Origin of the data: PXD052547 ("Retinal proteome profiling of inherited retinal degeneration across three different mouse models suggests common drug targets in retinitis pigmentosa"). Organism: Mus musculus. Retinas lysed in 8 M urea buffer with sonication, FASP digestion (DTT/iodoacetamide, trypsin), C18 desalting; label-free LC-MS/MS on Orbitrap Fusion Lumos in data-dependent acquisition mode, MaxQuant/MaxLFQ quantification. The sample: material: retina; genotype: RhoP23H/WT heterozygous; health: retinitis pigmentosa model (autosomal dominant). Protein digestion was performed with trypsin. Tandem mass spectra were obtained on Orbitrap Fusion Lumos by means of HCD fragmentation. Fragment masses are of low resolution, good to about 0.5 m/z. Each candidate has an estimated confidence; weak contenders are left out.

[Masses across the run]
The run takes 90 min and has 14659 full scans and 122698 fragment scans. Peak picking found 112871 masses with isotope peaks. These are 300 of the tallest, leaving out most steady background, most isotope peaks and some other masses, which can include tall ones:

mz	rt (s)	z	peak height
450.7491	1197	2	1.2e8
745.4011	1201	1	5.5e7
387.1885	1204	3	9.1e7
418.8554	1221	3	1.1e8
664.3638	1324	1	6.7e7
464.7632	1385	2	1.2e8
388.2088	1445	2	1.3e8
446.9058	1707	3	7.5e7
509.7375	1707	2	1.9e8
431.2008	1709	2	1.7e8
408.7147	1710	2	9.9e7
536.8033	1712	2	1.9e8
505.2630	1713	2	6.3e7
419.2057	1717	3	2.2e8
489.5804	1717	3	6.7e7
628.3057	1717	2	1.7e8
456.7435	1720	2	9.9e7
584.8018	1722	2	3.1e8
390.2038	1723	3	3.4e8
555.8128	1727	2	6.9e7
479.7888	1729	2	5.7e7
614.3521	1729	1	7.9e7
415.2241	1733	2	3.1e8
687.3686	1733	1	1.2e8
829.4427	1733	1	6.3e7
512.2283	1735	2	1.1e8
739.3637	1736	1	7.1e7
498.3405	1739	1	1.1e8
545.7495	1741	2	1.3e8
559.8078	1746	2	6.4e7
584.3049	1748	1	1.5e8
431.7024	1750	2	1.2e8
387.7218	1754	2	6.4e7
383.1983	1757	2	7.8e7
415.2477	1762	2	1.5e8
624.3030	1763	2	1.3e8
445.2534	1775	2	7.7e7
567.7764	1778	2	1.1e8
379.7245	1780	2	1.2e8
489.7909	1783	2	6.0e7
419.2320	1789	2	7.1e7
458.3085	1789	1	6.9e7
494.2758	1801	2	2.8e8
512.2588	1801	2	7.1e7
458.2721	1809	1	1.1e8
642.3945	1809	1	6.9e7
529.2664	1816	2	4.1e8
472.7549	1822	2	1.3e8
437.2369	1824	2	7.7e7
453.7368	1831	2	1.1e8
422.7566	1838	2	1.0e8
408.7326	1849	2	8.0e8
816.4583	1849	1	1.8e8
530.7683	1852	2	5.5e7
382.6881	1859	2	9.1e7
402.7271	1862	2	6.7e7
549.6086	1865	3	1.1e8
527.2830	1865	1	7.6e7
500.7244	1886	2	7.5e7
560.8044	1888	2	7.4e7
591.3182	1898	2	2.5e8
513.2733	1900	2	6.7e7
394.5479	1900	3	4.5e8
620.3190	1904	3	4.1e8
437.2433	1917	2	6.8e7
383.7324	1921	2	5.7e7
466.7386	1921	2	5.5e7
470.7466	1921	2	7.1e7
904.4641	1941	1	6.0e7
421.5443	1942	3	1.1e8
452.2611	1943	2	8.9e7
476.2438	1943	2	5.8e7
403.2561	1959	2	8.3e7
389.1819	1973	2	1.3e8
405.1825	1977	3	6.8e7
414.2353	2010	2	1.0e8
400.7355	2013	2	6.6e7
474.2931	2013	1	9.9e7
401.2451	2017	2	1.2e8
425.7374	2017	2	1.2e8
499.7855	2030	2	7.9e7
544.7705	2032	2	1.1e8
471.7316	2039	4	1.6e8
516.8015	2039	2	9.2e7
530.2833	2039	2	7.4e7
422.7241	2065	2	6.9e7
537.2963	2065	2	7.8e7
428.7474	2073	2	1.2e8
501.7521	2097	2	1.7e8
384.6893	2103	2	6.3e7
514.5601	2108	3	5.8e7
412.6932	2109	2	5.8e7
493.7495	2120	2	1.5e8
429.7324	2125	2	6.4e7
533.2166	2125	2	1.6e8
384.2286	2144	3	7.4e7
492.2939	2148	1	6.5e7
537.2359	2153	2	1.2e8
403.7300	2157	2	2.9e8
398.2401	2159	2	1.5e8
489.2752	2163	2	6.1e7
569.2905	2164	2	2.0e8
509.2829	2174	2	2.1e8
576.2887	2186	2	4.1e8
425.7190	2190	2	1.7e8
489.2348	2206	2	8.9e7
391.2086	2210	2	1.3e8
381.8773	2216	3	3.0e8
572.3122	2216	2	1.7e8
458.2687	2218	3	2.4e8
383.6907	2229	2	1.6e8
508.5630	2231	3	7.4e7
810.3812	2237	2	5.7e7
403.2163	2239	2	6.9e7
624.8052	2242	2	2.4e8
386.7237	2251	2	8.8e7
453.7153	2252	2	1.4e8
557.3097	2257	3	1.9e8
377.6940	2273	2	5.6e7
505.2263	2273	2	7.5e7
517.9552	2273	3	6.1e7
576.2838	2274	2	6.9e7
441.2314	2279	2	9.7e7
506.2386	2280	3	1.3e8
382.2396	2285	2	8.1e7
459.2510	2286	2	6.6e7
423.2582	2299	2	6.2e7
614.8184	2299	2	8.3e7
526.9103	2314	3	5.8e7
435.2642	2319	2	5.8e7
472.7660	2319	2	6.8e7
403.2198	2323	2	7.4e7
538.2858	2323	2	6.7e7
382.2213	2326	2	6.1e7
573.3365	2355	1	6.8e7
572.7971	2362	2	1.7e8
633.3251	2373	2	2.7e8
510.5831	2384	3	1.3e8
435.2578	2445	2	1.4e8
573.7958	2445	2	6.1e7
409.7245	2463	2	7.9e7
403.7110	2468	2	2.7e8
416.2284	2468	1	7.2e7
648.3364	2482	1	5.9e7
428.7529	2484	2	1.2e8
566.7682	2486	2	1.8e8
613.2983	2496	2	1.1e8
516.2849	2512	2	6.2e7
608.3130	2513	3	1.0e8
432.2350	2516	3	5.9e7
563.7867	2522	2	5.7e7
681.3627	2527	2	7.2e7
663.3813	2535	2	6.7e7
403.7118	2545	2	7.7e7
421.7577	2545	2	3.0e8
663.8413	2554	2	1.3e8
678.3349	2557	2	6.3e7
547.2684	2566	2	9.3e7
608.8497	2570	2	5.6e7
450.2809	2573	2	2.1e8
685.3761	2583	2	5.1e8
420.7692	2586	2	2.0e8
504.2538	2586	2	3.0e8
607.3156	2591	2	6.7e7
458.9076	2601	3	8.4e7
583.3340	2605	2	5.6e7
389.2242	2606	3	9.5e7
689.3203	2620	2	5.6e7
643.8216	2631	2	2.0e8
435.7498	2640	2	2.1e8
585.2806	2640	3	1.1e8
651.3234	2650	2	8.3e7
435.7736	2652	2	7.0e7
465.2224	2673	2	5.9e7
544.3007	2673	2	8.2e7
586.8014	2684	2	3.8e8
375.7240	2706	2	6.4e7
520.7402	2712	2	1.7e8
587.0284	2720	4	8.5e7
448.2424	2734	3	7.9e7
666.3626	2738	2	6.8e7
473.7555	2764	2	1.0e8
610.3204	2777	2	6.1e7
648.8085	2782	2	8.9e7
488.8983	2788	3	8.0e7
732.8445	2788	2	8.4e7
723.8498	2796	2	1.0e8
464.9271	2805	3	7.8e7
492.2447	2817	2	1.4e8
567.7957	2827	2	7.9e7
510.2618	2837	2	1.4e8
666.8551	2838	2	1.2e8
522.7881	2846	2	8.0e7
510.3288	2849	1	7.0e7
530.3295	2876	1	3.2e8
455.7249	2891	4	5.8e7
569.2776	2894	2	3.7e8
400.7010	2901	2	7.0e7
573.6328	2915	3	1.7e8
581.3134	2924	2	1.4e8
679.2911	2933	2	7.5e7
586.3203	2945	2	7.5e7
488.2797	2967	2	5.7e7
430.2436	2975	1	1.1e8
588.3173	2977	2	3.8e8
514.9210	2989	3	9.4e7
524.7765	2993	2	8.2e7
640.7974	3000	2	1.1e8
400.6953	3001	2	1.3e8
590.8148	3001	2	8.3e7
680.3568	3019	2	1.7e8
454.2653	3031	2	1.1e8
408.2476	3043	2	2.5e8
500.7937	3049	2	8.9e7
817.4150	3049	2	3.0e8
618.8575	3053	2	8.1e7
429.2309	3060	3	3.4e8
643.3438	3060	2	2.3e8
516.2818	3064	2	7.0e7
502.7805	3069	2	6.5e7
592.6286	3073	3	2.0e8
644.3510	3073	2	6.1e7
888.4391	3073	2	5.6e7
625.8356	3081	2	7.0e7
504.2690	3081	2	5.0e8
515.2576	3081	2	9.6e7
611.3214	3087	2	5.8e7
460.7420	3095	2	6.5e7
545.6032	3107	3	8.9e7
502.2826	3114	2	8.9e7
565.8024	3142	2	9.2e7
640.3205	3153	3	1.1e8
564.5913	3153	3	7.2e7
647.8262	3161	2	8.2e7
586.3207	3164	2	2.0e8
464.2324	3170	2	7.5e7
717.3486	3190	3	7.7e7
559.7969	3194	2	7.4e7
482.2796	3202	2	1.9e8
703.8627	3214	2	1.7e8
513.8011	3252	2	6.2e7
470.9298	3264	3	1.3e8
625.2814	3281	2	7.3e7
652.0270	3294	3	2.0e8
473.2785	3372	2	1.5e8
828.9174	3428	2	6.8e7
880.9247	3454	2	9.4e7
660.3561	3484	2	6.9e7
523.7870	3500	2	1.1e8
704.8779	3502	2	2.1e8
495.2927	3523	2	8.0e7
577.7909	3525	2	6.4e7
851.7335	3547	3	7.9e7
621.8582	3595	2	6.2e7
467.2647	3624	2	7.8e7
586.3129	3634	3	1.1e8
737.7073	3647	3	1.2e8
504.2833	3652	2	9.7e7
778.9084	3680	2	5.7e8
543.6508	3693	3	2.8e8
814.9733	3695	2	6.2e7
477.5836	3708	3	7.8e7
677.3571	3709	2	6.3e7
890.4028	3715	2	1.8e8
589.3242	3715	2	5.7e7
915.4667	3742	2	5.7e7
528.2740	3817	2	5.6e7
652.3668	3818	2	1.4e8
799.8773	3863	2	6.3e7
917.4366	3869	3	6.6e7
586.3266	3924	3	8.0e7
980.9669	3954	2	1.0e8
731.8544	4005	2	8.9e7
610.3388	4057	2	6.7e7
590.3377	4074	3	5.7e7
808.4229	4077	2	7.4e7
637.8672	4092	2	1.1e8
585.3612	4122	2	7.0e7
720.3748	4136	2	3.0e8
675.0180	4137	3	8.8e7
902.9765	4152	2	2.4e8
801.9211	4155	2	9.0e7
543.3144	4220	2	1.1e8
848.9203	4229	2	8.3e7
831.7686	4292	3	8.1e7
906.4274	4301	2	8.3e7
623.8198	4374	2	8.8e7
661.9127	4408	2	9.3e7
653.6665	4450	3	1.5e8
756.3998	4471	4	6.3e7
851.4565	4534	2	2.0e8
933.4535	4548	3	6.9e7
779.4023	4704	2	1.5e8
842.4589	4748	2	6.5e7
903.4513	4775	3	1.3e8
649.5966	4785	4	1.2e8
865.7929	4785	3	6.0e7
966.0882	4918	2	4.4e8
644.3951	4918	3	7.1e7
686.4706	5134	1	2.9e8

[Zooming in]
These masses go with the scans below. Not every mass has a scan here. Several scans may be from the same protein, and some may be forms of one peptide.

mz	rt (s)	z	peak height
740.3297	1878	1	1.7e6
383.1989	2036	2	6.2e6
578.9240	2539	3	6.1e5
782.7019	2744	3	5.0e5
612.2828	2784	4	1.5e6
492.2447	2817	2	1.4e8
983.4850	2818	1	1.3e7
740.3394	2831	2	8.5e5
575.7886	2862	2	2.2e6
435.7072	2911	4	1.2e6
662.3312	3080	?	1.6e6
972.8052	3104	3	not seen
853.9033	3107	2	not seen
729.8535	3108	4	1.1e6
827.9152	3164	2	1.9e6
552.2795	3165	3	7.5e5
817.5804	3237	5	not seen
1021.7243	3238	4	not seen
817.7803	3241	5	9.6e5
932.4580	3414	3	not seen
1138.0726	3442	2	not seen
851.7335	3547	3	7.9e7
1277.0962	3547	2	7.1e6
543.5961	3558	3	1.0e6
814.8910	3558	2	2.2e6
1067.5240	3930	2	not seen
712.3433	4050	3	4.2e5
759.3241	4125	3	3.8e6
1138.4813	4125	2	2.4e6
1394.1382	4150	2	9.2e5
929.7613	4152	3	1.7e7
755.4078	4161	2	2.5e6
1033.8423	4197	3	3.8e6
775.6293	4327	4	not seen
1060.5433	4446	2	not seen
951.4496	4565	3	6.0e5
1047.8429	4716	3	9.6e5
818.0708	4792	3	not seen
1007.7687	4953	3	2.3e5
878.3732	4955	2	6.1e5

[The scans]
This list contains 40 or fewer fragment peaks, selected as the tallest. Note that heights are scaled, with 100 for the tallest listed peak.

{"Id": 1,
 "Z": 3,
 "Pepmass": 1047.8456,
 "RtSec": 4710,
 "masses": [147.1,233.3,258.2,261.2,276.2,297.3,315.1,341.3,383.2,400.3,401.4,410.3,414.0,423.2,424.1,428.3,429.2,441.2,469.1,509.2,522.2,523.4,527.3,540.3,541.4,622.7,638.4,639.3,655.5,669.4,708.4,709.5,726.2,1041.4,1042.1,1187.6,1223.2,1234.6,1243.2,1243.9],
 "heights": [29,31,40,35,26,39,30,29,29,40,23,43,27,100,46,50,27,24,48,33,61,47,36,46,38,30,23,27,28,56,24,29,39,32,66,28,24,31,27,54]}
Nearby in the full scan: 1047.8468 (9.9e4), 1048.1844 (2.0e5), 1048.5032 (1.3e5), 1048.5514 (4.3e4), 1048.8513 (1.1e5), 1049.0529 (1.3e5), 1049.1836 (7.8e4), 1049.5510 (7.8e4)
Matched peaks: y1 +K = 147.1 | y2 +E = 276.2 | y3 +F = 423.2 | y4 +V = 522.2 | y5 +F = 669.4 | y21 2+ = 1243.9 | b4 = 315.1 | b5 +L = 428.3 | b6 +V = 527.3 | b10 2+ = 441.2 | b8-H2O = 708.4 | parent-H2O 3+ = 1042.1
Candidate: AGSVLVQAGPWVGYEQANC[+57.0215]K[+43.0058]GEQFVFEK - very low

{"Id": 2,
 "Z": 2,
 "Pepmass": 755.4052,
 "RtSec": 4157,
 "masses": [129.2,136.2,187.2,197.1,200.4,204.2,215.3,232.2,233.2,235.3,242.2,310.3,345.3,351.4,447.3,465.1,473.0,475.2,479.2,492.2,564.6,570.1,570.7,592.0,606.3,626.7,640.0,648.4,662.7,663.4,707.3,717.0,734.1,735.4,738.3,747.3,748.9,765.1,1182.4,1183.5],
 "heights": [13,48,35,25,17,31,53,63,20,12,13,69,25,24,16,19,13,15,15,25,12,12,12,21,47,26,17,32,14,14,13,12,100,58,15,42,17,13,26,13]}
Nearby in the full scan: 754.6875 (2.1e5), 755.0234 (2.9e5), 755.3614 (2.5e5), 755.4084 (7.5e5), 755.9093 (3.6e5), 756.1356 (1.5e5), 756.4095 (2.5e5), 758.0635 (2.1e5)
Matched peaks: y2 +GR = 232.2 | y3 +I = 345.3 | y5 +NF = 606.3 | y6 +E = 735.4 | y9 2+ +FEK[+43.0058] = 592.0 | y10 2+ +I = 648.4 | b2 +IT = 215.3 | b4 +IF = 475.2 | b2-H2O = 197.1 | b3-H2O = 310.3 | a2 = 187.2 | a4 = 447.3 | parent-NH3 2+ = 747.3
Candidate: ITIFEK[+43.0058]ENFIGR - high

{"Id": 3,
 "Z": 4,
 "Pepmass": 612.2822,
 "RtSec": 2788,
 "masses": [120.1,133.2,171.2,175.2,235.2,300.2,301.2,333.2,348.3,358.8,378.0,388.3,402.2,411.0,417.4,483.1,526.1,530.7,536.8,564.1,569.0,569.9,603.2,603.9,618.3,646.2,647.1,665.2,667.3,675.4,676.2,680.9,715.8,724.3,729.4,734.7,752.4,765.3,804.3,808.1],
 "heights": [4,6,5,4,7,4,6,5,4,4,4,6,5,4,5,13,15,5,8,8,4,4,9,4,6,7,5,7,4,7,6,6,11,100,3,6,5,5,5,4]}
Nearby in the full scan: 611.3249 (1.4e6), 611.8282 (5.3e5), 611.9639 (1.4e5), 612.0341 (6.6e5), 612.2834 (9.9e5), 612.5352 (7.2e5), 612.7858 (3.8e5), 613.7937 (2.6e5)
Matched peaks: y1 +R = 175.2 | y3 +NV = 388.3 | y10 2+ = 618.3 | y11 2+ +N = 675.4 | y12 2+ +P = 724.3 | y12 3+ = 483.1 | y13 3+ +C[+57.0215] = 536.8 | b3 +RME = 417.4 | b4 +F = 564.1 | b5 +T = 665.2 | b6 +S = 752.4 | y12-NH3 2+ = 715.8 | F immonium = 120.1
Candidate: RMEFTSSC[+57.0215]PNVSERNFDNVR with an M+1 precursor - low or RMEFTSSC[+57.0215]PNVSERN[+0.9840]FDNVR - very low or RMEFTSSC[+57.0215]PN[+0.9840]VSERNFDNVR - very low

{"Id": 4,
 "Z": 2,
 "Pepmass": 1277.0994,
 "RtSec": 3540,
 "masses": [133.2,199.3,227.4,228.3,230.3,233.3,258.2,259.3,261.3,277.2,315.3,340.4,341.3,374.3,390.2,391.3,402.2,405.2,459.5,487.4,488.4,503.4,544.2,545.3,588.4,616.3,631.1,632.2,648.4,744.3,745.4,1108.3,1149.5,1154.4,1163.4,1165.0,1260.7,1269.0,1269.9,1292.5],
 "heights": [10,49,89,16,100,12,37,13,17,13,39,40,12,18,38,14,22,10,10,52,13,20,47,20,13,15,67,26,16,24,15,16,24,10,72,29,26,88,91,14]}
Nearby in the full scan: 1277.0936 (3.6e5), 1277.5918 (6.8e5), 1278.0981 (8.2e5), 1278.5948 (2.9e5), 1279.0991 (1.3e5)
Matched peaks: y1 +N = 133.2 | y2 +P = 230.3 | y3 +C[+57.0215] = 390.2 | y5 +GP = 544.2 | y6 +S = 631.1 | y7 +L = 744.3 | b2 +II = 227.4 | b3 +I = 340.4 | b5 +FE = 616.3 | a2 = 199.3 | a4 = 459.5 | a5 = 588.4 | b4 or y4 = 487.4 | parent-NH3 2+ = 1269.0 | y3 isotope = 391.3 | y5 isotope = 545.3 | y6 isotope = 632.2 | y7 isotope = 745.4
Candidate: IIIFEQENFQGHSHELSGPC[+57.0215]PN - high

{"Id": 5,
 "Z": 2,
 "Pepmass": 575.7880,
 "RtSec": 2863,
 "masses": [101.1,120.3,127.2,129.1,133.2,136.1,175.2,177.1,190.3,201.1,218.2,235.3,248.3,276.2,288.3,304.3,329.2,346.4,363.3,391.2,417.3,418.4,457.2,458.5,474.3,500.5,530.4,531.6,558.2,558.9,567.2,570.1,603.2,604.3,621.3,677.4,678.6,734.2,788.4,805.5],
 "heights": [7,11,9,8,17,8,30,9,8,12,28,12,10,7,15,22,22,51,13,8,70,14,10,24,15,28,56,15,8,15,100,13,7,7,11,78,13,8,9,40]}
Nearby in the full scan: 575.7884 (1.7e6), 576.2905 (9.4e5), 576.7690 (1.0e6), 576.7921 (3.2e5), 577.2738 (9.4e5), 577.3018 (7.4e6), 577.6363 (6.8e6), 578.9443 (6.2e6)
Matched peaks: y1 +R = 175.2 | y2 +E = 304.3 | y3 +L = 417.3 | y4 +I = 530.4 | y5 +F = 677.4 | y6 +Q = 805.5 | b2 +C[+57.0215]G = 218.2 | b3 +Q = 346.4 | b4 +Q = 474.3 | b5 +F = 621.3 | y7-H2O 2+ = 458.5 | b3-NH3 = 329.2 | b4-NH3 = 457.2 | b5-H2O = 603.2 | a1 = 133.2 | a2 = 190.3 | parent-H2O 2+ = 567.2 | F immonium = 120.3 | y3 isotope = 418.4 | y4 isotope = 531.6 | y5 isotope = 678.6
Candidate: C[+57.0215]GQQFILER - very high

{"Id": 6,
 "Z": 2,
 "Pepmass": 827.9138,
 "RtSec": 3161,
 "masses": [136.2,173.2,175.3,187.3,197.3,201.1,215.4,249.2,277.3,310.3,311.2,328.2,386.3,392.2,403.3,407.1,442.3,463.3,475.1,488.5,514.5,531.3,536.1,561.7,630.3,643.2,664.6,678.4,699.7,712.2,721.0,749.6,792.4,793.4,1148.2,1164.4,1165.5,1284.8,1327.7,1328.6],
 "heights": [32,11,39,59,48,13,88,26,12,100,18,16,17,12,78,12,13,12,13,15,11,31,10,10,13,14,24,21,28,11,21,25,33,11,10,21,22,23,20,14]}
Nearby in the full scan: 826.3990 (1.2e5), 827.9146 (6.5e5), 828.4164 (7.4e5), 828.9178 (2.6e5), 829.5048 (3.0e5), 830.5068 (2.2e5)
Matched peaks: y1 +R = 175.3 | y3 +GK[+43.0058] = 403.3 | y4 +Q = 531.3 | y5 +F = 678.4 | y6 +N = 792.4 | y10 = 1327.7 | y10 2+ = 664.6 | y11 2+ +I = 721.0 | b3 +ITI = 328.2 | y3-NH3 = 386.3 | b3-H2O = 310.3 | a2 = 187.3 | a4 = 463.3 | Y immonium = 136.2 | y6 isotope = 793.4 | y10 isotope = 1328.6
Candidate: ITIYDQENFQGK[+43.0058]R - high

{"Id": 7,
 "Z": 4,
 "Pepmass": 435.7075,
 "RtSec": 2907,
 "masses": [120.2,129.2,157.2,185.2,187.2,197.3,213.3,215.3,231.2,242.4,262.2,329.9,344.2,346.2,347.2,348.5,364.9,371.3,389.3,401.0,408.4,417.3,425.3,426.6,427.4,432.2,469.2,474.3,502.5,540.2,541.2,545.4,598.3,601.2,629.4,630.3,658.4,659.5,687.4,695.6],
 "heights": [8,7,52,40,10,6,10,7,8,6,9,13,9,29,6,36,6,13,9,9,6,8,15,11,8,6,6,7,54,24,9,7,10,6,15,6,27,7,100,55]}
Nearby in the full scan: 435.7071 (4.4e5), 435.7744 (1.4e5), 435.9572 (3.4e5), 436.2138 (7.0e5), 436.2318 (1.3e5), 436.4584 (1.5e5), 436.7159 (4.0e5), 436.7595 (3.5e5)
Matched peaks: y5 = 598.3 | y6 +P = 695.6 | y6 2+ = 348.5 | b3 +KME = 389.3 | b4 +I = 502.5 | y3-H2O = 346.2 | b2-H2O = 242.4 | b3-H2O = 371.3 | F immonium = 120.2
Candidate: KMEIVDDDVPSFHAH - moderate

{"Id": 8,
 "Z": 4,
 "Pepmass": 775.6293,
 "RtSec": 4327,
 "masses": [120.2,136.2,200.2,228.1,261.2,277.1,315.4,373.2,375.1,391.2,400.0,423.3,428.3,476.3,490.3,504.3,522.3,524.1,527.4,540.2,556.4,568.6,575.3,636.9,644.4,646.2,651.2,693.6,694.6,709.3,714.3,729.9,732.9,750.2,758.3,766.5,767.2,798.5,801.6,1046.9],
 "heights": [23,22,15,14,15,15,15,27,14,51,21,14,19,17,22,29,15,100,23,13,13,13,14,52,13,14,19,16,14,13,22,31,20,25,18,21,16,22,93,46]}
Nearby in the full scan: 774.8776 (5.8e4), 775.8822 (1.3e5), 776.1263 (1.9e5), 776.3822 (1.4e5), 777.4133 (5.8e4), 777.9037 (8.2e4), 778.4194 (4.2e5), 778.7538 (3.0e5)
Matched peaks: y3 +FEK = 423.3 | y4 +V = 522.3 | y6 +Q[+0.9840]F = 798.5 | y6 2+ = 400.0 | y10 2+ = 636.9 | b4 = 315.4 | b5 +L = 428.3 | b6 +V = 527.4 | b14 2+ = 693.6 | b15 2+ +E = 758.3 | y4-H2O = 504.3 | b9-NH3 = 766.5 | F immonium = 120.2 | Y immonium = 136.2
Candidate: AGSVLVQAGPWVGYEQANC[+57.0215]KGEQ[+0.9840]FVFEK - low or AGSVLVQAGPWVGYEQANC[+57.0215]KGEQFVFEK with an M+1 precursor - very low or AGSVLVQ[+0.9840]AGPWVGYEQANC[+57.0215]KGEQFVFEK - very low or AGSVLVQAGPWVGYEQAN[+0.9840]C[+57.0215]KGEQFVFEK - very low

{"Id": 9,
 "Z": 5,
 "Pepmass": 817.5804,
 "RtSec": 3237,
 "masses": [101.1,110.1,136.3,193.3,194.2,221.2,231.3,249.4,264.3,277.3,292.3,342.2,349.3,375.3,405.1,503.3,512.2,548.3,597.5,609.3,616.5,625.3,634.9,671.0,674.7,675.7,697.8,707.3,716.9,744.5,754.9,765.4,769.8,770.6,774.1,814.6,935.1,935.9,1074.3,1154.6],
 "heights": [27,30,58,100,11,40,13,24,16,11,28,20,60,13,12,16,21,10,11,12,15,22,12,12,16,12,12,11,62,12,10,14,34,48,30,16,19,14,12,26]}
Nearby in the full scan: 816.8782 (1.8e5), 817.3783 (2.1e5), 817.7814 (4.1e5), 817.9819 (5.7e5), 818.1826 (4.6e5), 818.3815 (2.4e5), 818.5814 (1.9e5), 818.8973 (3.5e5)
Matched peaks: y3 +SIR = 375.3 | y4 +Q = 503.3 | y5 +I = 616.5 | y6 +Q = 744.5 | y11 2+ = 634.9 | y18 3+ = 716.9 | b2 +GY = 221.2 | b3 +Q = 349.3 | b4 +Y = 512.2 | b5 +I = 625.3 | a2 = 193.3 | H immonium = 110.1 | Y immonium = 136.3
Candidate: GYQYILEC[+57.0215]DHHGGDYKHWPEWGSHAQTSQIQSIR - high

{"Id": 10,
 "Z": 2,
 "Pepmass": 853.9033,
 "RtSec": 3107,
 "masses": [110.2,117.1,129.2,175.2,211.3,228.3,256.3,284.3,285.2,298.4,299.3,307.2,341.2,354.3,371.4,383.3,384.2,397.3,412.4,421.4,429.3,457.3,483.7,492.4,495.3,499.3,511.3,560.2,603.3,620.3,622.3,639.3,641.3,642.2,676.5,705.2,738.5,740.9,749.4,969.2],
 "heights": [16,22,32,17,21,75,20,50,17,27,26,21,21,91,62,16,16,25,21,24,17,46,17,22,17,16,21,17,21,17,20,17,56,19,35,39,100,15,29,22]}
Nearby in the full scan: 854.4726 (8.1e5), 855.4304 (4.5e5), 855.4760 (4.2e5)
Matched peaks: y2 +C[+57.0215]K = 307.2 | y3 +N = 421.4 | y4 +A = 492.4 | y5 +Q = 620.3 | y6 +E = 749.4 | y11 2+ = 676.5 | y12 2+ +G = 705.2 | b2 +VQ = 228.3 | b6 = 639.3 | b7 +V = 738.5 | y1-H2O = 129.2 | y5-NH3 = 603.3 | b2-NH3 = 211.3 | b6-NH3 = 622.3
Candidate: VQAGPWVGYEQANC[+57.0215]K - very high

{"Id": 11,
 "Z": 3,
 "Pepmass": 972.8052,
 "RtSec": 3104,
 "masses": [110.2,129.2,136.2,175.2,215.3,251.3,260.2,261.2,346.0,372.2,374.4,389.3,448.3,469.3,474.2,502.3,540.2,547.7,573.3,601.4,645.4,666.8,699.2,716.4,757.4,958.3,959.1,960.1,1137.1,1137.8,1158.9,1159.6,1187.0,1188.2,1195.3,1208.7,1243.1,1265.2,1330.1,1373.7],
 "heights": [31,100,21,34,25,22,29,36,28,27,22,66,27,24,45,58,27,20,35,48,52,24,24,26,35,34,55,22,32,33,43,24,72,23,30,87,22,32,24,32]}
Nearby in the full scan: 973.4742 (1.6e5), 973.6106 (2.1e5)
Matched peaks: y1 +R = 175.2 | y4 +SSV = 448.3 | y11 2+ = 666.8 | y20 2+ = 1158.9 | b2 +KM = 260.2 | b3 +E = 389.3 | b4 +I = 502.3 | b5 +V = 601.4 | b6 +D = 716.4 | b13 2+ = 757.4 | b3-NH3 = 372.2 | H immonium = 110.2 | Y immonium = 136.2
Candidate: KMEIVDDDVPSFHAHGYQEK[+43.0058]VSSVR - low

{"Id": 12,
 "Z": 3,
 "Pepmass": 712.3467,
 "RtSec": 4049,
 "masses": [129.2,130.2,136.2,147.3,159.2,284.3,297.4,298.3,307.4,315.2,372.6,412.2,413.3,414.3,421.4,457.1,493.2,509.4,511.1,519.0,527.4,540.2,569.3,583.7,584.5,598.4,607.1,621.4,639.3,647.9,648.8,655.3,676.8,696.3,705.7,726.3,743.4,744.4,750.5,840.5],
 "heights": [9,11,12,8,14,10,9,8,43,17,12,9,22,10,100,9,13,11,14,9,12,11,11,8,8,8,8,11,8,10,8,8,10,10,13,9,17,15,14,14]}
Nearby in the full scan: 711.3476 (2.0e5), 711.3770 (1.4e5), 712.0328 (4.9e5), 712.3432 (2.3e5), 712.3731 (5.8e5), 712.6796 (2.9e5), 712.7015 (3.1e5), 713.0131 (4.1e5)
Against scan 10, this peptide measures about 428.23 Da heavier. Shared peaks include scan 10's y2, y11 2+ and y12 2+.
Matched peaks: y1 +K = 147.3 | y2 +C[+57.0215] = 307.4 | y4 +AN[+0.9840] = 493.2 | y5 +Q = 621.4 | y6 +E = 750.5 | y11 2+ = 676.8 | y12 2+ +G = 705.7 | b2 +AG = 129.2 | b4 +SV = 315.2 | b6 +LV = 527.4 | b7 +Q = 655.3 | b12 2+ = 583.7 | y1-NH3 = 130.2 | b6-H2O = 509.4 | Y immonium = 136.2 | W immonium = 159.2
Candidate: AGSVLVQAGPWVGYEQAN[+0.9840]C[+57.0215]K - high or AGSVLVQAGPWVGYEQ[+0.9840]ANC[+57.0215]K - very low

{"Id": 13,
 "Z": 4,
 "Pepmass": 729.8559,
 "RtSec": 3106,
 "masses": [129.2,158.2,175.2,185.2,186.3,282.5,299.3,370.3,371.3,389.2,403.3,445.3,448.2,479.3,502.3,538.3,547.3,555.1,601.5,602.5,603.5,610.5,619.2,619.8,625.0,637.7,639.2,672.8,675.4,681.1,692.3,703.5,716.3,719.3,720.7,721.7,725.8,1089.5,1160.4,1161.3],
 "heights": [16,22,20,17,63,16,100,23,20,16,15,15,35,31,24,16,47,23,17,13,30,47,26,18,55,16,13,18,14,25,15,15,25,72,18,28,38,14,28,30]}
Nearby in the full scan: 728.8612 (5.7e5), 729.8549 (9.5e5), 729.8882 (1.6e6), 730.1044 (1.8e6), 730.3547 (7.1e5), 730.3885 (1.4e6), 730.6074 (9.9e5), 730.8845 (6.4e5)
Matched peaks: nothing assigned
Candidate: unidentified

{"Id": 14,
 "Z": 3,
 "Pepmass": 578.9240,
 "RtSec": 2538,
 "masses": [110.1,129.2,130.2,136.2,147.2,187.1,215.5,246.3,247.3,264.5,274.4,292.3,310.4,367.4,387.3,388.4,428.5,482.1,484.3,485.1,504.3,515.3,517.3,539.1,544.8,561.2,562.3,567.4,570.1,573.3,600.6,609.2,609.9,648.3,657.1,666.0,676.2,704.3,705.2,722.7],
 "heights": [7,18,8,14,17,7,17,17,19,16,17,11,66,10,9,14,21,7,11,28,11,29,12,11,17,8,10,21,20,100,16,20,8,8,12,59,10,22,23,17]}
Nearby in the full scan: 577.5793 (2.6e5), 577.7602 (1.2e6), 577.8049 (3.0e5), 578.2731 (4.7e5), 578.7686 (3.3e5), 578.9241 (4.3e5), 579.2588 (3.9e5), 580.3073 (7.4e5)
Matched peaks: y1 +K = 147.2 | y4 +GDY = 482.1 | y5 +G = 539.1 | y6 +H = 676.2 | y9 2+ +C[+57.0215]DH = 544.8 | y10 2+ +E = 609.2 | y11 2+ +L = 666.0 | y12 2+ +I = 722.7 | b3-H2O = 387.3 | b12-H2O 2+ = 704.3 | b2 or y2-H2O = 292.3 | y2 or y8 3+ = 310.4 | parent-H2O 3+ = 573.3 | H immonium = 110.1 | Y immonium = 136.2
Candidate: QYILEC[+57.0215]DHHGGDYK - very high

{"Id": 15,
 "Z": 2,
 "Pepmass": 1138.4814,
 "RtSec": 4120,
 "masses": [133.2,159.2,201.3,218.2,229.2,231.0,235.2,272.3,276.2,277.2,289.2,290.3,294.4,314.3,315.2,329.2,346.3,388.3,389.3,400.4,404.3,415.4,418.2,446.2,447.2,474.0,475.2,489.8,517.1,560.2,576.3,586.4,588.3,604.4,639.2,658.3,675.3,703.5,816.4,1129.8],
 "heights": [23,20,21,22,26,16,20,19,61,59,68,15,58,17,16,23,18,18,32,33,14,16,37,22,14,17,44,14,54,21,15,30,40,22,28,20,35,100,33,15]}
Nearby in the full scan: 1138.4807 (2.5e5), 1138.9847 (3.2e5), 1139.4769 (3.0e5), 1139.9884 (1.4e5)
Matched peaks: y2 +QF = 294.4 | y5 +C[+57.0215]GQ = 639.2 | b2 +VE = 229.2 | b3 +C[+57.0215] = 389.3 | b4 +G = 446.2 | b5 +A = 517.1 | b6 +W = 703.5 | b7 +I = 816.4 | y2-H2O = 276.2 | y3-H2O = 404.3 | a2 = 201.3 | a4 = 418.2 | a6 = 675.3 | parent-H2O 2+ = 1129.8 | W immonium = 159.2
Candidate: VEC[+57.0215]GAWIGYEHTSFC[+57.0215]GQQF - high

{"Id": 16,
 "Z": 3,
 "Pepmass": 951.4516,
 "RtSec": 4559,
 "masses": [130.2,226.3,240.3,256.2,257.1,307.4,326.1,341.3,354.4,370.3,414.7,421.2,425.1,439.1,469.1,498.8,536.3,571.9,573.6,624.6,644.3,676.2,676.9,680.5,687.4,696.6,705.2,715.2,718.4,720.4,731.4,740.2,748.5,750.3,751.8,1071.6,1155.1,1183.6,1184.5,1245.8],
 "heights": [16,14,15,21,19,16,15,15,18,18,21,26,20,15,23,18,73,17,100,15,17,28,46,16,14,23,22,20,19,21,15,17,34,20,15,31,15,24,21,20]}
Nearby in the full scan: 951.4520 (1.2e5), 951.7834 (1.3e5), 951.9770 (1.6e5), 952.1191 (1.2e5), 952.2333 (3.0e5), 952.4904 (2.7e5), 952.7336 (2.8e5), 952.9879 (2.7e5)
Matched peaks: y2 +C[+57.0215]K = 307.4 | y3 +N = 421.2 | y11 2+ = 676.2 | y13 2+ +AG = 740.2 | b11 2+ = 573.6 | b12 +V = 1245.8 | b13 2+ +Q = 687.4 | b15 2+ +AG = 751.8 | y1-NH3 = 130.2 | y13-H2O 2+ or y6-H2O = 731.4
Candidate: ETGMEK[+43.0058]AGSVLVQAGPWVGYEQANC[+57.0215]K - very low

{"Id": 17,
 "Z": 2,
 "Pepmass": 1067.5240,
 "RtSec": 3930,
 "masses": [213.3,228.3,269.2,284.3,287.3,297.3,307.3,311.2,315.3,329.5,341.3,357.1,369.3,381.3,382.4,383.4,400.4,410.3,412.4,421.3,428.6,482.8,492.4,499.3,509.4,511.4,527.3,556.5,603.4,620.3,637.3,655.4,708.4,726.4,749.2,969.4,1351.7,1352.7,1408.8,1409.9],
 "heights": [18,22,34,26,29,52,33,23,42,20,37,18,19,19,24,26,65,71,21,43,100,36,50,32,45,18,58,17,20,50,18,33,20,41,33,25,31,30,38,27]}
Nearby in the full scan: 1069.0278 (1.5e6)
Relative to scan 12, this peptide measures about 0.98 Da lighter. Recurring here: scan 12's b4, b6, b7 and y2.
Matched peaks: y2 +C[+57.0215]K = 307.3 | y3 +N = 421.3 | y4 +A = 492.4 | y5 +Q = 620.3 | y6 +E = 749.2 | y8 +GY = 969.4 | y11 +PWV = 1351.7 | y12 +G = 1408.8 | b4 = 315.3 | b5 +L = 428.6 | b6 +V = 527.3 | b7 +Q = 655.4 | b8 +A = 726.4 | y5-NH3 = 603.4 | b4-H2O = 297.3 | b5-H2O = 410.3 | b6-H2O = 509.4 | b7-H2O = 637.3 | b8-H2O = 708.4 | a4 = 287.3 | a5 = 400.4 | y11 isotope = 1352.7 | y12 isotope = 1409.9
Candidate: AGSVLVQAGPWVGYEQANC[+57.0215]K - very high

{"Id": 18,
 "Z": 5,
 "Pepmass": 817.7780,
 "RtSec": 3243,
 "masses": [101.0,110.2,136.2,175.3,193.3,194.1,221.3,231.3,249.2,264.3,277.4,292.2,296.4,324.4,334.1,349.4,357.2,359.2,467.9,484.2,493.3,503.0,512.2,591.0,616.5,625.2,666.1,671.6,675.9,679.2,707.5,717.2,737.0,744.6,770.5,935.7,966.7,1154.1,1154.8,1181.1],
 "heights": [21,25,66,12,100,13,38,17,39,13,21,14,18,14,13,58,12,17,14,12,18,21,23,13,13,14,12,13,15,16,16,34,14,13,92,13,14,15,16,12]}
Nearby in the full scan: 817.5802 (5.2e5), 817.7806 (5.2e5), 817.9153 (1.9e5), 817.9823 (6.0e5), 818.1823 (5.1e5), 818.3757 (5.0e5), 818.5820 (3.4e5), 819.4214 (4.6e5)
Matched peaks: y1 +R = 175.3 | y5 = 616.5 | y6 +Q = 744.6 | y18 3+ = 717.2 | y29 3+ = 1154.1 | b2 +GY = 221.3 | b3 +Q = 349.4 | b4 +Y = 512.2 | b5 +I = 625.2 | a2 = 193.3 | a4 = 484.2 | H immonium = 110.2 | Y immonium = 136.2
Candidate: GYQYILEC[+57.0215]DHHGGDYKHWPEWGSHAQTSQIQSIR with an M+1 precursor - low or GYQYILEC[+57.0215]DHHGGDYKHWPEWGSHAQ[+0.9840]TSQIQSIR - very low or GYQYILEC[+57.0215]DHHGGDYKHWPEWGSHAQTSQ[+0.9840]IQSIR - very low

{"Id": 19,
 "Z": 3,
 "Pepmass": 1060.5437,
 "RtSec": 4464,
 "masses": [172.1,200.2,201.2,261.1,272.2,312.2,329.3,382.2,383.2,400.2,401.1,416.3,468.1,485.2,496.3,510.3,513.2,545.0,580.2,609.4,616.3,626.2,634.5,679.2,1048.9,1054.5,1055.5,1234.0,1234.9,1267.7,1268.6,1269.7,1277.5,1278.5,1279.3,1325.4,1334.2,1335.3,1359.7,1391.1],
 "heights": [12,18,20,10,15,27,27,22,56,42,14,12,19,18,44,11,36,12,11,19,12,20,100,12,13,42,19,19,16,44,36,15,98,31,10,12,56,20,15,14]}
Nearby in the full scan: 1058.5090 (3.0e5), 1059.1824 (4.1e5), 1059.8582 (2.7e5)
Matched peaks: y4 = 416.3 | y6 +AE = 616.3 | y13 = 1267.7 | y13 2+ = 634.5 | y23 2+ = 1234.0 | y24 2+ +S = 1277.5 | y25 2+ +L = 1334.2 | y26 2+ +I = 1391.1 | b2 +QA = 200.2 | b4 +EA = 400.2 | b5 +I = 513.2 | b6 +L = 626.2 | y25-H2O 2+ = 1325.4 | b4-H2O = 382.2 | b4-NH3 = 383.2 | b5-NH3 = 496.3 | a2 = 172.1 | a5 = 485.2 | b4 isotope = 401.1 | y13 isotope = 1268.6
Candidate: QAEAILSN[+0.9840]QEYTLAHLEPPDSLAAAEAGIR - very low or QAEAILSNQEYTLAHLEPPDSLAAAEAGIR with an M+1 precursor - very low or QAEAILSNQ[+0.9840]EYTLAHLEPPDSLAAAEAGIR - very low

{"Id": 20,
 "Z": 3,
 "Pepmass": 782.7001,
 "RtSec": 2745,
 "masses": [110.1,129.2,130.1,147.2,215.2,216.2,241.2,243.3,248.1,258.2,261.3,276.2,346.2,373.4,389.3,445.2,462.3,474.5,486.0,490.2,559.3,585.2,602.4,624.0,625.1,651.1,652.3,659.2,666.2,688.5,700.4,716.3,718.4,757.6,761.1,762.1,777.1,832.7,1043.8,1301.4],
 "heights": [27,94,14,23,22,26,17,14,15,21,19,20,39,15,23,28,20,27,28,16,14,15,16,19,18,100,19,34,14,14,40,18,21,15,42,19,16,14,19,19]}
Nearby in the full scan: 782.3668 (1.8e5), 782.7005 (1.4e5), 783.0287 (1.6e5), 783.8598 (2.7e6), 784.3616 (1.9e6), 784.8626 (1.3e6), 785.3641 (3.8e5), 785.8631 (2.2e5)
Matched peaks: y1 +K = 147.2 | y2 +E = 276.2 | y6 = 761.1 | y10 2+ = 602.4 | y11 2+ +P = 651.1 | y12 2+ +V = 700.4 | y18 2+ = 1043.8 | b3 +KME = 389.3 | b6 +IVD = 716.3 | b13 2+ = 757.6 | y1-H2O = 129.2 | y2-H2O = 258.2 | H immonium = 110.1 | y6 isotope = 762.1
Candidate: KMEIVDDDVPSFHAHGYQEK with an M+1 precursor - low or KMEIVDDDVPSFHAHGYQ[+0.9840]EK - very low

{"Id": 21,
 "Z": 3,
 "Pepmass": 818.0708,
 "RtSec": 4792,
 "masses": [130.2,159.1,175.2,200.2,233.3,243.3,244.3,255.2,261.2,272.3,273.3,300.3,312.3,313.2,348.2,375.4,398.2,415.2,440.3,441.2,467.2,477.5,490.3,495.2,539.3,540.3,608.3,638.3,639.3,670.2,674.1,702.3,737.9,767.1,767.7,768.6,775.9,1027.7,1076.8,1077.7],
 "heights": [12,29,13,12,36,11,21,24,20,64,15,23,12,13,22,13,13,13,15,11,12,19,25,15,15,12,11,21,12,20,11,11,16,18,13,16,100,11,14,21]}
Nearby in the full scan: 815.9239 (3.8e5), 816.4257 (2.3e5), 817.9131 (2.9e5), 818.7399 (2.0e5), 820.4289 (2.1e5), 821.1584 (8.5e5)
Matched peaks: y1 +R = 175.2 | y2 +H = 312.3 | y3 +Q = 440.3 | y4 +V = 539.3 | y5 +V = 638.3 | y11 2+ = 670.2 | y13 2+ +PN = 775.9 | y18 2+ = 1076.8 | b2 +WL = 300.3 | b3 +D = 415.2 | a2 or b4 2+ = 272.3 | W immonium = 159.1
Candidate: WLDQMDIPNTLEDLEVVQHR with an M+1 precursor - very low or WLDQMDIPN[+0.9840]TLEDLEVVQHR - very low or WLDQMDIPNTLEDLEVVQ[+0.9840]HR - very low

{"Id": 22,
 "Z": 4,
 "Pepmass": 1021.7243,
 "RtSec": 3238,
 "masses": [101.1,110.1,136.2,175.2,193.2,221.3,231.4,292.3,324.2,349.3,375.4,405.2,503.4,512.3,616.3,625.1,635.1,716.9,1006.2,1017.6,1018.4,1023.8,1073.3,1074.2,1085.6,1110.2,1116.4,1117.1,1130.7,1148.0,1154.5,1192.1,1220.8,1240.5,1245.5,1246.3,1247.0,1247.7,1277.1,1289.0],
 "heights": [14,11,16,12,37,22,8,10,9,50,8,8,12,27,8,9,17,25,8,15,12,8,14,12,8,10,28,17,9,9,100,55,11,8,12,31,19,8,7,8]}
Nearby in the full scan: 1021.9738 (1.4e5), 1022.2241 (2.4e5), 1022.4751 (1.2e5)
The same neutral mass as scan 9, in a different charge state and at about the same time. The peaks in common include that scan's b2, b3, b4, y3, y4, y5, y11 2+ and y18 3+.
Matched peaks: y1 +R = 175.2 | y3 +SI = 375.4 | y4 +Q = 503.4 | y5 +I = 616.3 | y11 2+ = 635.1 | y17 2+ = 1006.2 | y18 3+ +H = 716.9 | y27 3+ = 1073.3 | y28 3+ +E = 1116.4 | y31 3+ +YIL = 1246.3 | y32 3+ +Q = 1289.0 | b2 +GY = 221.3 | b3 +Q = 349.3 | b4 +Y = 512.3 | b18 2+ = 1130.7 | b27 3+ = 1085.6 | a2 = 193.2 | parent-H2O 4+ = 1017.6 | H immonium = 110.1 | Y immonium = 136.2
Candidate: GYQYILEC[+57.0215]DHHGGDYKHWPEWGSHAQTSQIQSIR - high

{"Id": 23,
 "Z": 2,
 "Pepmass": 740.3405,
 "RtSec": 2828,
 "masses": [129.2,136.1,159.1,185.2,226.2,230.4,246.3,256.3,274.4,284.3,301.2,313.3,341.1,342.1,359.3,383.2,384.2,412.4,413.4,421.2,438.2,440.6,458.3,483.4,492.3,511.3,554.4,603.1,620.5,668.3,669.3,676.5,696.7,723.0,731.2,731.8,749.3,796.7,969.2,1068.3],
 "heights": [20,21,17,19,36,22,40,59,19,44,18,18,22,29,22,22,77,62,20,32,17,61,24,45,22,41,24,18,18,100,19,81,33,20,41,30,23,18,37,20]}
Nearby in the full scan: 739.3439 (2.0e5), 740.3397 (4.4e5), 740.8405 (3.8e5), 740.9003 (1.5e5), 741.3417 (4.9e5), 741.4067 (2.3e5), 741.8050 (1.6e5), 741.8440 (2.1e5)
Against scan 10, the neutral mass is about 227.13 Da lighter. Shared peaks include that scan's y3, y4, y5, y6 and y11 2+. Shifted by that mass: that scan's b6 to 412.4 (b4 here), b7 to 511.3 (b5 here).
Matched peaks: y3 +NC[+57.0215]K = 421.2 | y4 +A = 492.3 | y5 +Q = 620.5 | y6 +E = 749.3 | y8 +GY = 969.2 | y11 2+ +PWV = 676.5 | b2 +AG = 129.2 | b3 +P = 226.2 | b4 +W = 412.4 | b5 +V = 511.3 | a4 = 384.2 | a5 = 483.4 | parent-H2O 2+ = 731.2 | Y immonium = 136.1 | W immonium = 159.1 | b4 isotope = 413.4
Candidate: AGPWVGYEQANC[+57.0215]K - very high

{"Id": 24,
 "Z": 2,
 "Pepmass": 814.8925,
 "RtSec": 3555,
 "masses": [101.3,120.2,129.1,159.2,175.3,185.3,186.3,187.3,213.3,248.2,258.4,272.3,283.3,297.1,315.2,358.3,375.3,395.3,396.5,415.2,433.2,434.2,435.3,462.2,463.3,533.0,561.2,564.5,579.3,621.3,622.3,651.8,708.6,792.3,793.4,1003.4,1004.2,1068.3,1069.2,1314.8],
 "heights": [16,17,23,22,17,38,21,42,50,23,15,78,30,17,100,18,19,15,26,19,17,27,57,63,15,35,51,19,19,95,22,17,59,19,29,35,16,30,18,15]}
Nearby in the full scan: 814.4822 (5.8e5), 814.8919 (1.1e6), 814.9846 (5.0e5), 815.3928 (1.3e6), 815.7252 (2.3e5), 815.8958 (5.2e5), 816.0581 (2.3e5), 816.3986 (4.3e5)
Matched peaks: y1 +R = 175.3 | y2 +P = 272.3 | y3 +Y = 435.3 | y4 +E = 564.5 | y5 +G = 621.3 | y6 +K[+43.0058] = 792.3 | y8 +FE = 1068.3 | y10 +FV = 1314.8 | b2 +GE = 187.3 | b3 +Q = 315.2 | b4 +F = 462.2 | b5 +V = 561.2 | b3-H2O = 297.1 | a2 = 159.2 | a4 = 434.2 | F immonium = 120.2 | b4 isotope = 463.3 | y5 isotope = 622.3 | y8 isotope = 1069.2
Candidate: GEQFVFEK[+43.0058]GEYPR - high

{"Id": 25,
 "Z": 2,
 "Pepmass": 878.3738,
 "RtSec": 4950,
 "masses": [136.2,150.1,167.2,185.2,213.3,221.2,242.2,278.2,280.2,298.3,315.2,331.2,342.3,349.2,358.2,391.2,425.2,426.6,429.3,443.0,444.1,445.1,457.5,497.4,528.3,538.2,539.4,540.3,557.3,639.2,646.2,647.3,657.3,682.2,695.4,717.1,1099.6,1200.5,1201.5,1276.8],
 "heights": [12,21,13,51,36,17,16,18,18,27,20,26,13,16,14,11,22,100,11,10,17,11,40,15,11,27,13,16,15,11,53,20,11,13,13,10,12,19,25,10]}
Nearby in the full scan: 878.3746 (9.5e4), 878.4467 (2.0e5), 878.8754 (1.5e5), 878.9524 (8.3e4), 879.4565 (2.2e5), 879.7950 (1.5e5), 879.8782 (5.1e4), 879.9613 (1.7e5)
Matched peaks: y1 +M = 150.1 | y2 +A = 221.2 | y3 +Q = 349.2 | y6 +PSL = 646.2 | b2 +QW = 315.2 | b3 +E = 444.1 | b4 +I = 557.3 | y3-H2O = 331.2 | b2-NH3 = 298.3 | b4-NH3 = 540.3 | Y immonium = 136.2 | y6 isotope = 647.3
Candidate: QWEIC[+57.0215]DDYPSLQAM - very high

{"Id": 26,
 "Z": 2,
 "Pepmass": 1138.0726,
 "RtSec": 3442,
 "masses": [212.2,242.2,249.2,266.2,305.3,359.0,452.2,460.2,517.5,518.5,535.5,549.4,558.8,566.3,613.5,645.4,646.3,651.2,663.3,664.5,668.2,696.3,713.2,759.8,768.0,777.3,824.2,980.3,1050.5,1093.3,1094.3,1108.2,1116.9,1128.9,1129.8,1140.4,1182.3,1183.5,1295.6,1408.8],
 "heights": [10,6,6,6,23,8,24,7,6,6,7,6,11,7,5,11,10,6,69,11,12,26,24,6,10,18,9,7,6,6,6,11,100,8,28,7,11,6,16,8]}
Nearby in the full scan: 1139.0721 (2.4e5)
Matched peaks: y3 +TGK = 305.3 | y4 +F = 452.2 | y5 +N = 566.3 | y6 +P = 663.3 | y7 +N = 777.3 | y9 2+ +YE = 535.5 | y10 +L = 1182.3 | y11 +I = 1295.6 | y12 +I = 1408.8 | b6 = 696.3 | b8 +K[+43.0058]I = 980.3 | b9 +I = 1093.3 | y5-NH3 = 549.4 | y6-H2O = 645.4 | a6 = 668.2 | parent-H2O 2+ = 1128.9 | parent-NH3 2+ = 1129.8 | y10 isotope = 1183.5
Candidate: VDSQEHK[+43.0058]IILYENPNFTGK - high

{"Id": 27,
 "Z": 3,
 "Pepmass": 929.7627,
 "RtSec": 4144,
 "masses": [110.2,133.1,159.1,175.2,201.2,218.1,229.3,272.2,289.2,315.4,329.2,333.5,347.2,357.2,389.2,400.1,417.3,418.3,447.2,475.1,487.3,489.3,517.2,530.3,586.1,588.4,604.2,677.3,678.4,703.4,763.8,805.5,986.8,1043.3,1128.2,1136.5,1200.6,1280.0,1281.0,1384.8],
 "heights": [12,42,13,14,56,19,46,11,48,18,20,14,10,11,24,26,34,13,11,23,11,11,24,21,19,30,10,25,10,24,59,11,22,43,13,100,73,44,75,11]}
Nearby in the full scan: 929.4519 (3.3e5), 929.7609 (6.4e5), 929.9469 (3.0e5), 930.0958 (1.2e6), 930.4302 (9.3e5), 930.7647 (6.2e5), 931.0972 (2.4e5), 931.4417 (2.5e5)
Against scan 15, this peptide measures about 511.32 Da heavier. Shared peaks include scan 15's b2, b3, b5 and b6. Shifted by that mass: scan 15's y2 to 805.5 (y6 here).
Matched peaks: y1 +R = 175.2 | y3 +LE = 417.3 | y4 +I = 530.3 | y5 +F = 677.3 | y6 +Q = 805.5 | y11 = 1384.8 | y16 2+ = 986.8 | y17 2+ +I = 1043.3 | y18 2+ +W = 1136.5 | y21 2+ +C[+57.0215]GA = 1280.0 | b2 +VE = 229.3 | b3 +C[+57.0215] = 389.2 | b5 +GA = 517.2 | b6 +W = 703.4 | a2 = 201.2 | a5 = 489.3 | H immonium = 110.2 | W immonium = 159.1 | y3 isotope = 418.3 | y5 isotope = 678.4
Candidate: VEC[+57.0215]GAWIGYEHTSFC[+57.0215]GQQFILER - very high

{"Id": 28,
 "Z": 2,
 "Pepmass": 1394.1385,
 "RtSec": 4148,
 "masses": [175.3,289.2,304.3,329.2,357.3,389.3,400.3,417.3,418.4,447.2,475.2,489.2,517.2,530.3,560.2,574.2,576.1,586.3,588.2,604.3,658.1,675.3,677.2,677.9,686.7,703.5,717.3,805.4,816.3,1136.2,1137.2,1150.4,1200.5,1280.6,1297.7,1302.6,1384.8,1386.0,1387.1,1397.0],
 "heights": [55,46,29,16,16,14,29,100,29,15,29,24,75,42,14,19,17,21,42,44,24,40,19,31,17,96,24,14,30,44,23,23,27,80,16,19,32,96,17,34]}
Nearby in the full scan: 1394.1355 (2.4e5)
The same neutral mass as scan 27, at another charge and at about the same time. Recurring here: scan 27's b5, b6, y1, y3, y4, y6, y11 and y18 2+.
Matched peaks: y1 +R = 175.3 | y2 +E = 304.3 | y3 +L = 417.3 | y4 +I = 530.3 | y6 +QF = 805.4 | y9 +C[+57.0215]GQ = 1150.4 | y10 +F = 1297.7 | y11 +S = 1384.8 | y18 2+ = 1136.2 | y20 2+ +GA = 1200.5 | b3 +VEC[+57.0215] = 389.3 | b5 +GA = 517.2 | b6 +W = 703.5 | b7 +I = 816.3 | b11 = 1302.6 | y3-NH3 = 400.3 | a5 = 489.2 | y3 isotope = 418.4
Candidate: VEC[+57.0215]GAWIGYEHTSFC[+57.0215]GQQFILER - very high

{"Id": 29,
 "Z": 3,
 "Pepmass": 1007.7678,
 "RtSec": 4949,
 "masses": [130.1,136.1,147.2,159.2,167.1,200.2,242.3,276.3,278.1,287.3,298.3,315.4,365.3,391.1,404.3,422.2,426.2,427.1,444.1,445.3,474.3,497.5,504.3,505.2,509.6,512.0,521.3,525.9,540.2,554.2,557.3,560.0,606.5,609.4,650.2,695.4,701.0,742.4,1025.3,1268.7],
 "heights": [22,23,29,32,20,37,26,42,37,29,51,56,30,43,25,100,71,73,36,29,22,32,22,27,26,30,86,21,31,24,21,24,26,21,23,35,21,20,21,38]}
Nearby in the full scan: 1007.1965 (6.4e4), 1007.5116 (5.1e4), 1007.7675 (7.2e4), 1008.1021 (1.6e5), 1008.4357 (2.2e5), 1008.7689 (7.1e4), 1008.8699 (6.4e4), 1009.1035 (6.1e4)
Against scan 25, the neutral mass is about 1265.55 Da heavier. The two peak together, so the shorter may have broken off the longer in the ion source. Recurring here: scan 25's b2, b3 and b4.
Matched peaks: y1 +K = 147.2 | y2 +M = 278.1 | y3 +S = 365.3 | y4 +G = 422.2 | y5 +V = 521.3 | y6 +E = 650.2 | y9 +FNN = 1025.3 | y10 2+ +W = 606.5 | y11 +G = 1268.7 | b2 +QW = 315.4 | b3 +E = 444.1 | b4 +I = 557.3 | b7 2+ +C[+57.0215]DD = 474.3 | y1-NH3 = 130.1 | y4-H2O = 404.3 | b2-NH3 = 298.3 | b3-H2O = 426.2 | b3-NH3 = 427.1 | a2 = 287.3 | Y immonium = 136.1 | W immonium = 159.2
Candidate: QWEIC[+57.0215]DDYPSLQAM[+15.9949]GWFNNEVGSMK - very high

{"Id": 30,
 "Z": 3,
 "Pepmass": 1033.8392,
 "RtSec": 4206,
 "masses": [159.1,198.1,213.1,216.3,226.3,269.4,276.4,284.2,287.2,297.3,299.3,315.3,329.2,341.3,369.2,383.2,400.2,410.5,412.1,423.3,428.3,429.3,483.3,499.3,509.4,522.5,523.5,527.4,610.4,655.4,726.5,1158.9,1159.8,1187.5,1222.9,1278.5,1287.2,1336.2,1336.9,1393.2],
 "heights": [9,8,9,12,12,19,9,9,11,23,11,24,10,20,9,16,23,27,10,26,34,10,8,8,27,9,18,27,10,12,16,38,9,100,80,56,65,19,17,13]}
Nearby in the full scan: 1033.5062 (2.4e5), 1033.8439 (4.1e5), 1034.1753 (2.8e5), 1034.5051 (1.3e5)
Matched peaks: y2 +EK = 276.4 | y3 +F = 423.3 | y4 +V = 522.5 | y19 2+ = 1158.9 | y20 2+ +G = 1187.5 | y21 2+ +A = 1222.9 | y22 2+ +Q = 1287.2 | y23 2+ +V = 1336.9 | y24 2+ +L = 1393.2 | b3 +AGS = 216.3 | b4 +V = 315.3 | b5 +L = 428.3 | b6 +V = 527.4 | b7 +Q = 655.4 | b8 +A = 726.5 | b3-H2O = 198.1 | b6-H2O = 509.4 | a4 = 287.2 | a6 = 499.3 | W immonium = 159.1 | b5 isotope = 429.3
Candidate: AGSVLVQAGPWVGYEQAN[+0.9840]C[+57.0215]KGEQFVFEK - very low or AGSVLVQAGPWVGYEQ[+0.9840]ANC[+57.0215]KGEQFVFEK - very low or AGSVLVQAGPWVGYEQANC[+57.0215]KGEQ[+0.9840]FVFEK - very low

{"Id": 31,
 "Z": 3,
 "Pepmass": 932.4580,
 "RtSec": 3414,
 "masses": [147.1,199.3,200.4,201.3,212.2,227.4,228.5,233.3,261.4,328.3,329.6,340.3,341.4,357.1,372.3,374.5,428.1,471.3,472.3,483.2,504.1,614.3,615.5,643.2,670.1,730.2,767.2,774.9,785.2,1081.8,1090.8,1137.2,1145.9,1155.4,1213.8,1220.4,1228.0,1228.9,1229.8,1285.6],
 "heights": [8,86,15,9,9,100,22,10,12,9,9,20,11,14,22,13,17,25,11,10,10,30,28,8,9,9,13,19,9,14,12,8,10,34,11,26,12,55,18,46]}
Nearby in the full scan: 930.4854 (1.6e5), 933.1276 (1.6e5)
Matched peaks: y1 +K = 147.1 | y3 +NL = 374.5 | y4 +P = 471.3 | y12 2+ = 670.1 | y14 2+ +GH = 767.2 | y21 2+ = 1228.0 | b2 +II = 227.4 | b3 +I = 340.3 | a2 = 199.3 | y4 isotope = 472.3
Candidate: IIIFEQENFQGHSHELSGPC[+57.0215]PNLK with an M+1 precursor - very low or IIIFEQEN[+0.9840]FQGHSHELSGPC[+57.0215]PNLK - very low or IIIFEQ[+0.9840]ENFQGHSHELSGPC[+57.0215]PNLK - very low or IIIFEQENFQ[+0.9840]GHSHELSGPC[+57.0215]PNLK - very low

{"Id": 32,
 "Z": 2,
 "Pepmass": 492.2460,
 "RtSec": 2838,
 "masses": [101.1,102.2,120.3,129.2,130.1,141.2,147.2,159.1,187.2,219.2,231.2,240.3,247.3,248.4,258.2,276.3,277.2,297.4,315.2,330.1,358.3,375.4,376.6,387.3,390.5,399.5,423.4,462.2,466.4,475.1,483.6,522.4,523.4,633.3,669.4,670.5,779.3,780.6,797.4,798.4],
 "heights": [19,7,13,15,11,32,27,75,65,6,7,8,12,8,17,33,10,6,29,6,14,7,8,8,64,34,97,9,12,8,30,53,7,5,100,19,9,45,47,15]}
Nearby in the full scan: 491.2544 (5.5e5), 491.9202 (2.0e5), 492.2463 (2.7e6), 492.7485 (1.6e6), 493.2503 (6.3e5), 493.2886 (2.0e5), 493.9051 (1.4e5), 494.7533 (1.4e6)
Relative to scan 24, this peptide measures about 645.29 Da lighter. Recurring here: that scan's b2, b3 and b4. Moved by the same mass: that scan's y6 to 147.2 (y1 here), y8 to 423.4 (y3 here), y10 to 669.4 (y5 here).
Matched peaks: y1 +K = 147.2 | y2 +E = 276.3 | y3 +F = 423.4 | y4 +V = 522.4 | y5 +F = 669.4 | y6 +Q = 797.4 | y6 2+ = 399.5 | b2 +GE = 187.2 | b3 +Q = 315.2 | b4 +F = 462.2 | y1-H2O = 129.2 | y2-H2O = 258.2 | b3-H2O = 297.4 | a2 = 159.1 | parent-H2O 2+ = 483.6 | F immonium = 120.3 | y4 isotope = 523.4 | y5 isotope = 670.5 | y6 isotope = 798.4
Candidate: GEQFVFEK - very high

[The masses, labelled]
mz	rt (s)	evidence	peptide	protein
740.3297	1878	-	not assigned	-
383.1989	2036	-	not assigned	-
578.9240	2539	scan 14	QYILEC[+57.0215]DHHGGDYK	Cryba1
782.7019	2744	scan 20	KMEIVDDDVPSFHAHGYQEK with an M+1 precursor (uncertain)	Crybb2
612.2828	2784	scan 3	RMEFTSSC[+57.0215]PNVSERNFDNVR with an M+1 precursor (modification uncertain)	Cryba1
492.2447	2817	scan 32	GEQFVFEK	Crybb2
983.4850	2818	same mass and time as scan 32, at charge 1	GEQFVFEK	Crybb2
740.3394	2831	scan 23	AGPWVGYEQANC[+57.0215]K	Crybb2
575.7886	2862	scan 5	C[+57.0215]GQQFILER	Cryba1
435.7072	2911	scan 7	KMEIVDDDVPSFHAH (uncertain)	Crybb2, if the peptide is right
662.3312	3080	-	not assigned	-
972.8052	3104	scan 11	KMEIVDDDVPSFHAHGYQEK[+43.0058]VSSVR (uncertain)	Crybb2, if the peptide is right
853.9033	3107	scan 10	VQAGPWVGYEQANC[+57.0215]K	Crybb2
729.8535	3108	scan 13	not assigned	-
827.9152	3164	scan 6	ITIYDQENFQGK[+43.0058]R	Cryba1
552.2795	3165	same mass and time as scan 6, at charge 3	ITIYDQENFQGK[+43.0058]R	Cryba1
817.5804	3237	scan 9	GYQYILEC[+57.0215]DHHGGDYKHWPEWGSHAQTSQIQSIR	Cryba1
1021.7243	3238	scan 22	GYQYILEC[+57.0215]DHHGGDYKHWPEWGSHAQTSQIQSIR	Cryba1
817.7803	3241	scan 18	GYQYILEC[+57.0215]DHHGGDYKHWPEWGSHAQTSQIQSIR with an M+1 precursor (modification uncertain)	Cryba1
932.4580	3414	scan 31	IIIFEQENFQGHSHELSGPC[+57.0215]PNLK with an M+1 precursor (only a guess)	Crybb2, if the peptide is right
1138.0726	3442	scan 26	VDSQEHK[+43.0058]IILYENPNFTGK	Crybb2
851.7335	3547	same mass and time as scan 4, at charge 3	IIIFEQENFQGHSHELSGPC[+57.0215]PN	Crybb2
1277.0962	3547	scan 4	IIIFEQENFQGHSHELSGPC[+57.0215]PN	Crybb2
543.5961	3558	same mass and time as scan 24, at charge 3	GEQFVFEK[+43.0058]GEYPR	Crybb2
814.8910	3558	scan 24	GEQFVFEK[+43.0058]GEYPR	Crybb2
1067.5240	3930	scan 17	AGSVLVQAGPWVGYEQANC[+57.0215]K	Crybb2
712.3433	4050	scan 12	AGSVLVQAGPWVGYEQAN[+0.9840]C[+57.0215]K (site uncertain)	Crybb2
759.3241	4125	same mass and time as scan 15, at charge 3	VEC[+57.0215]GAWIGYEHTSFC[+57.0215]GQQF	Cryba1
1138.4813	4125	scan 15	VEC[+57.0215]GAWIGYEHTSFC[+57.0215]GQQF	Cryba1
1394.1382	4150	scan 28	VEC[+57.0215]GAWIGYEHTSFC[+57.0215]GQQFILER	Cryba1
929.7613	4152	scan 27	VEC[+57.0215]GAWIGYEHTSFC[+57.0215]GQQFILER	Cryba1
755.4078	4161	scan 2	ITIFEK[+43.0058]ENFIGR	Cryba1
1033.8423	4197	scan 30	AGSVLVQAGPWVGYEQAN[+0.9840]C[+57.0215]KGEQFVFEK (only a guess)	Crybb2, if the peptide is right
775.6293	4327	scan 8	AGSVLVQAGPWVGYEQANC[+57.0215]KGEQ[+0.9840]FVFEK (only a guess)	Crybb2, if the peptide is right
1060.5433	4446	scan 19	QAEAILSN[+0.9840]QEYTLAHLEPPDSLAAAEAGIR (only a guess)	Sptb, if the peptide is right
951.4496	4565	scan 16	ETGMEK[+43.0058]AGSVLVQAGPWVGYEQANC[+57.0215]K (only a guess)	Crybb2, if the peptide is right
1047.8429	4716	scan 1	AGSVLVQAGPWVGYEQANC[+57.0215]K[+43.0058]GEQFVFEK (only a guess)	Crybb2, if the peptide is right
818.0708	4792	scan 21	WLDQMDIPNTLEDLEVVQHR with an M+1 precursor (only a guess)	Sptb, if the peptide is right
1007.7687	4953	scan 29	QWEIC[+57.0215]DDYPSLQAM[+15.9949]GWFNNEVGSMK	Cryba1
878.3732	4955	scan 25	QWEIC[+57.0215]DDYPSLQAM	Cryba1

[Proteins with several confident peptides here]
- Scans 2, 3, 5, 6, 9, 14, 15, 18, 22, 25, 27, 28 and 29: 10 peptides of Beta-crystallin A1 (Cryba1, P02525). These scans cover residues 16-47, 51-73, 109-145 and 161-194 of its 198 residues.
- Scans 4, 10, 12, 17, 20, 23, 24, 26 and 32: 8 peptides of Beta-crystallin B2 (Crybb2, P62696). These scans cover residues 19-40, 49-81 and 102-140 of its 205 residues. Scans 1, 7, 8, 11, 16, 30 and 31 may belong here too.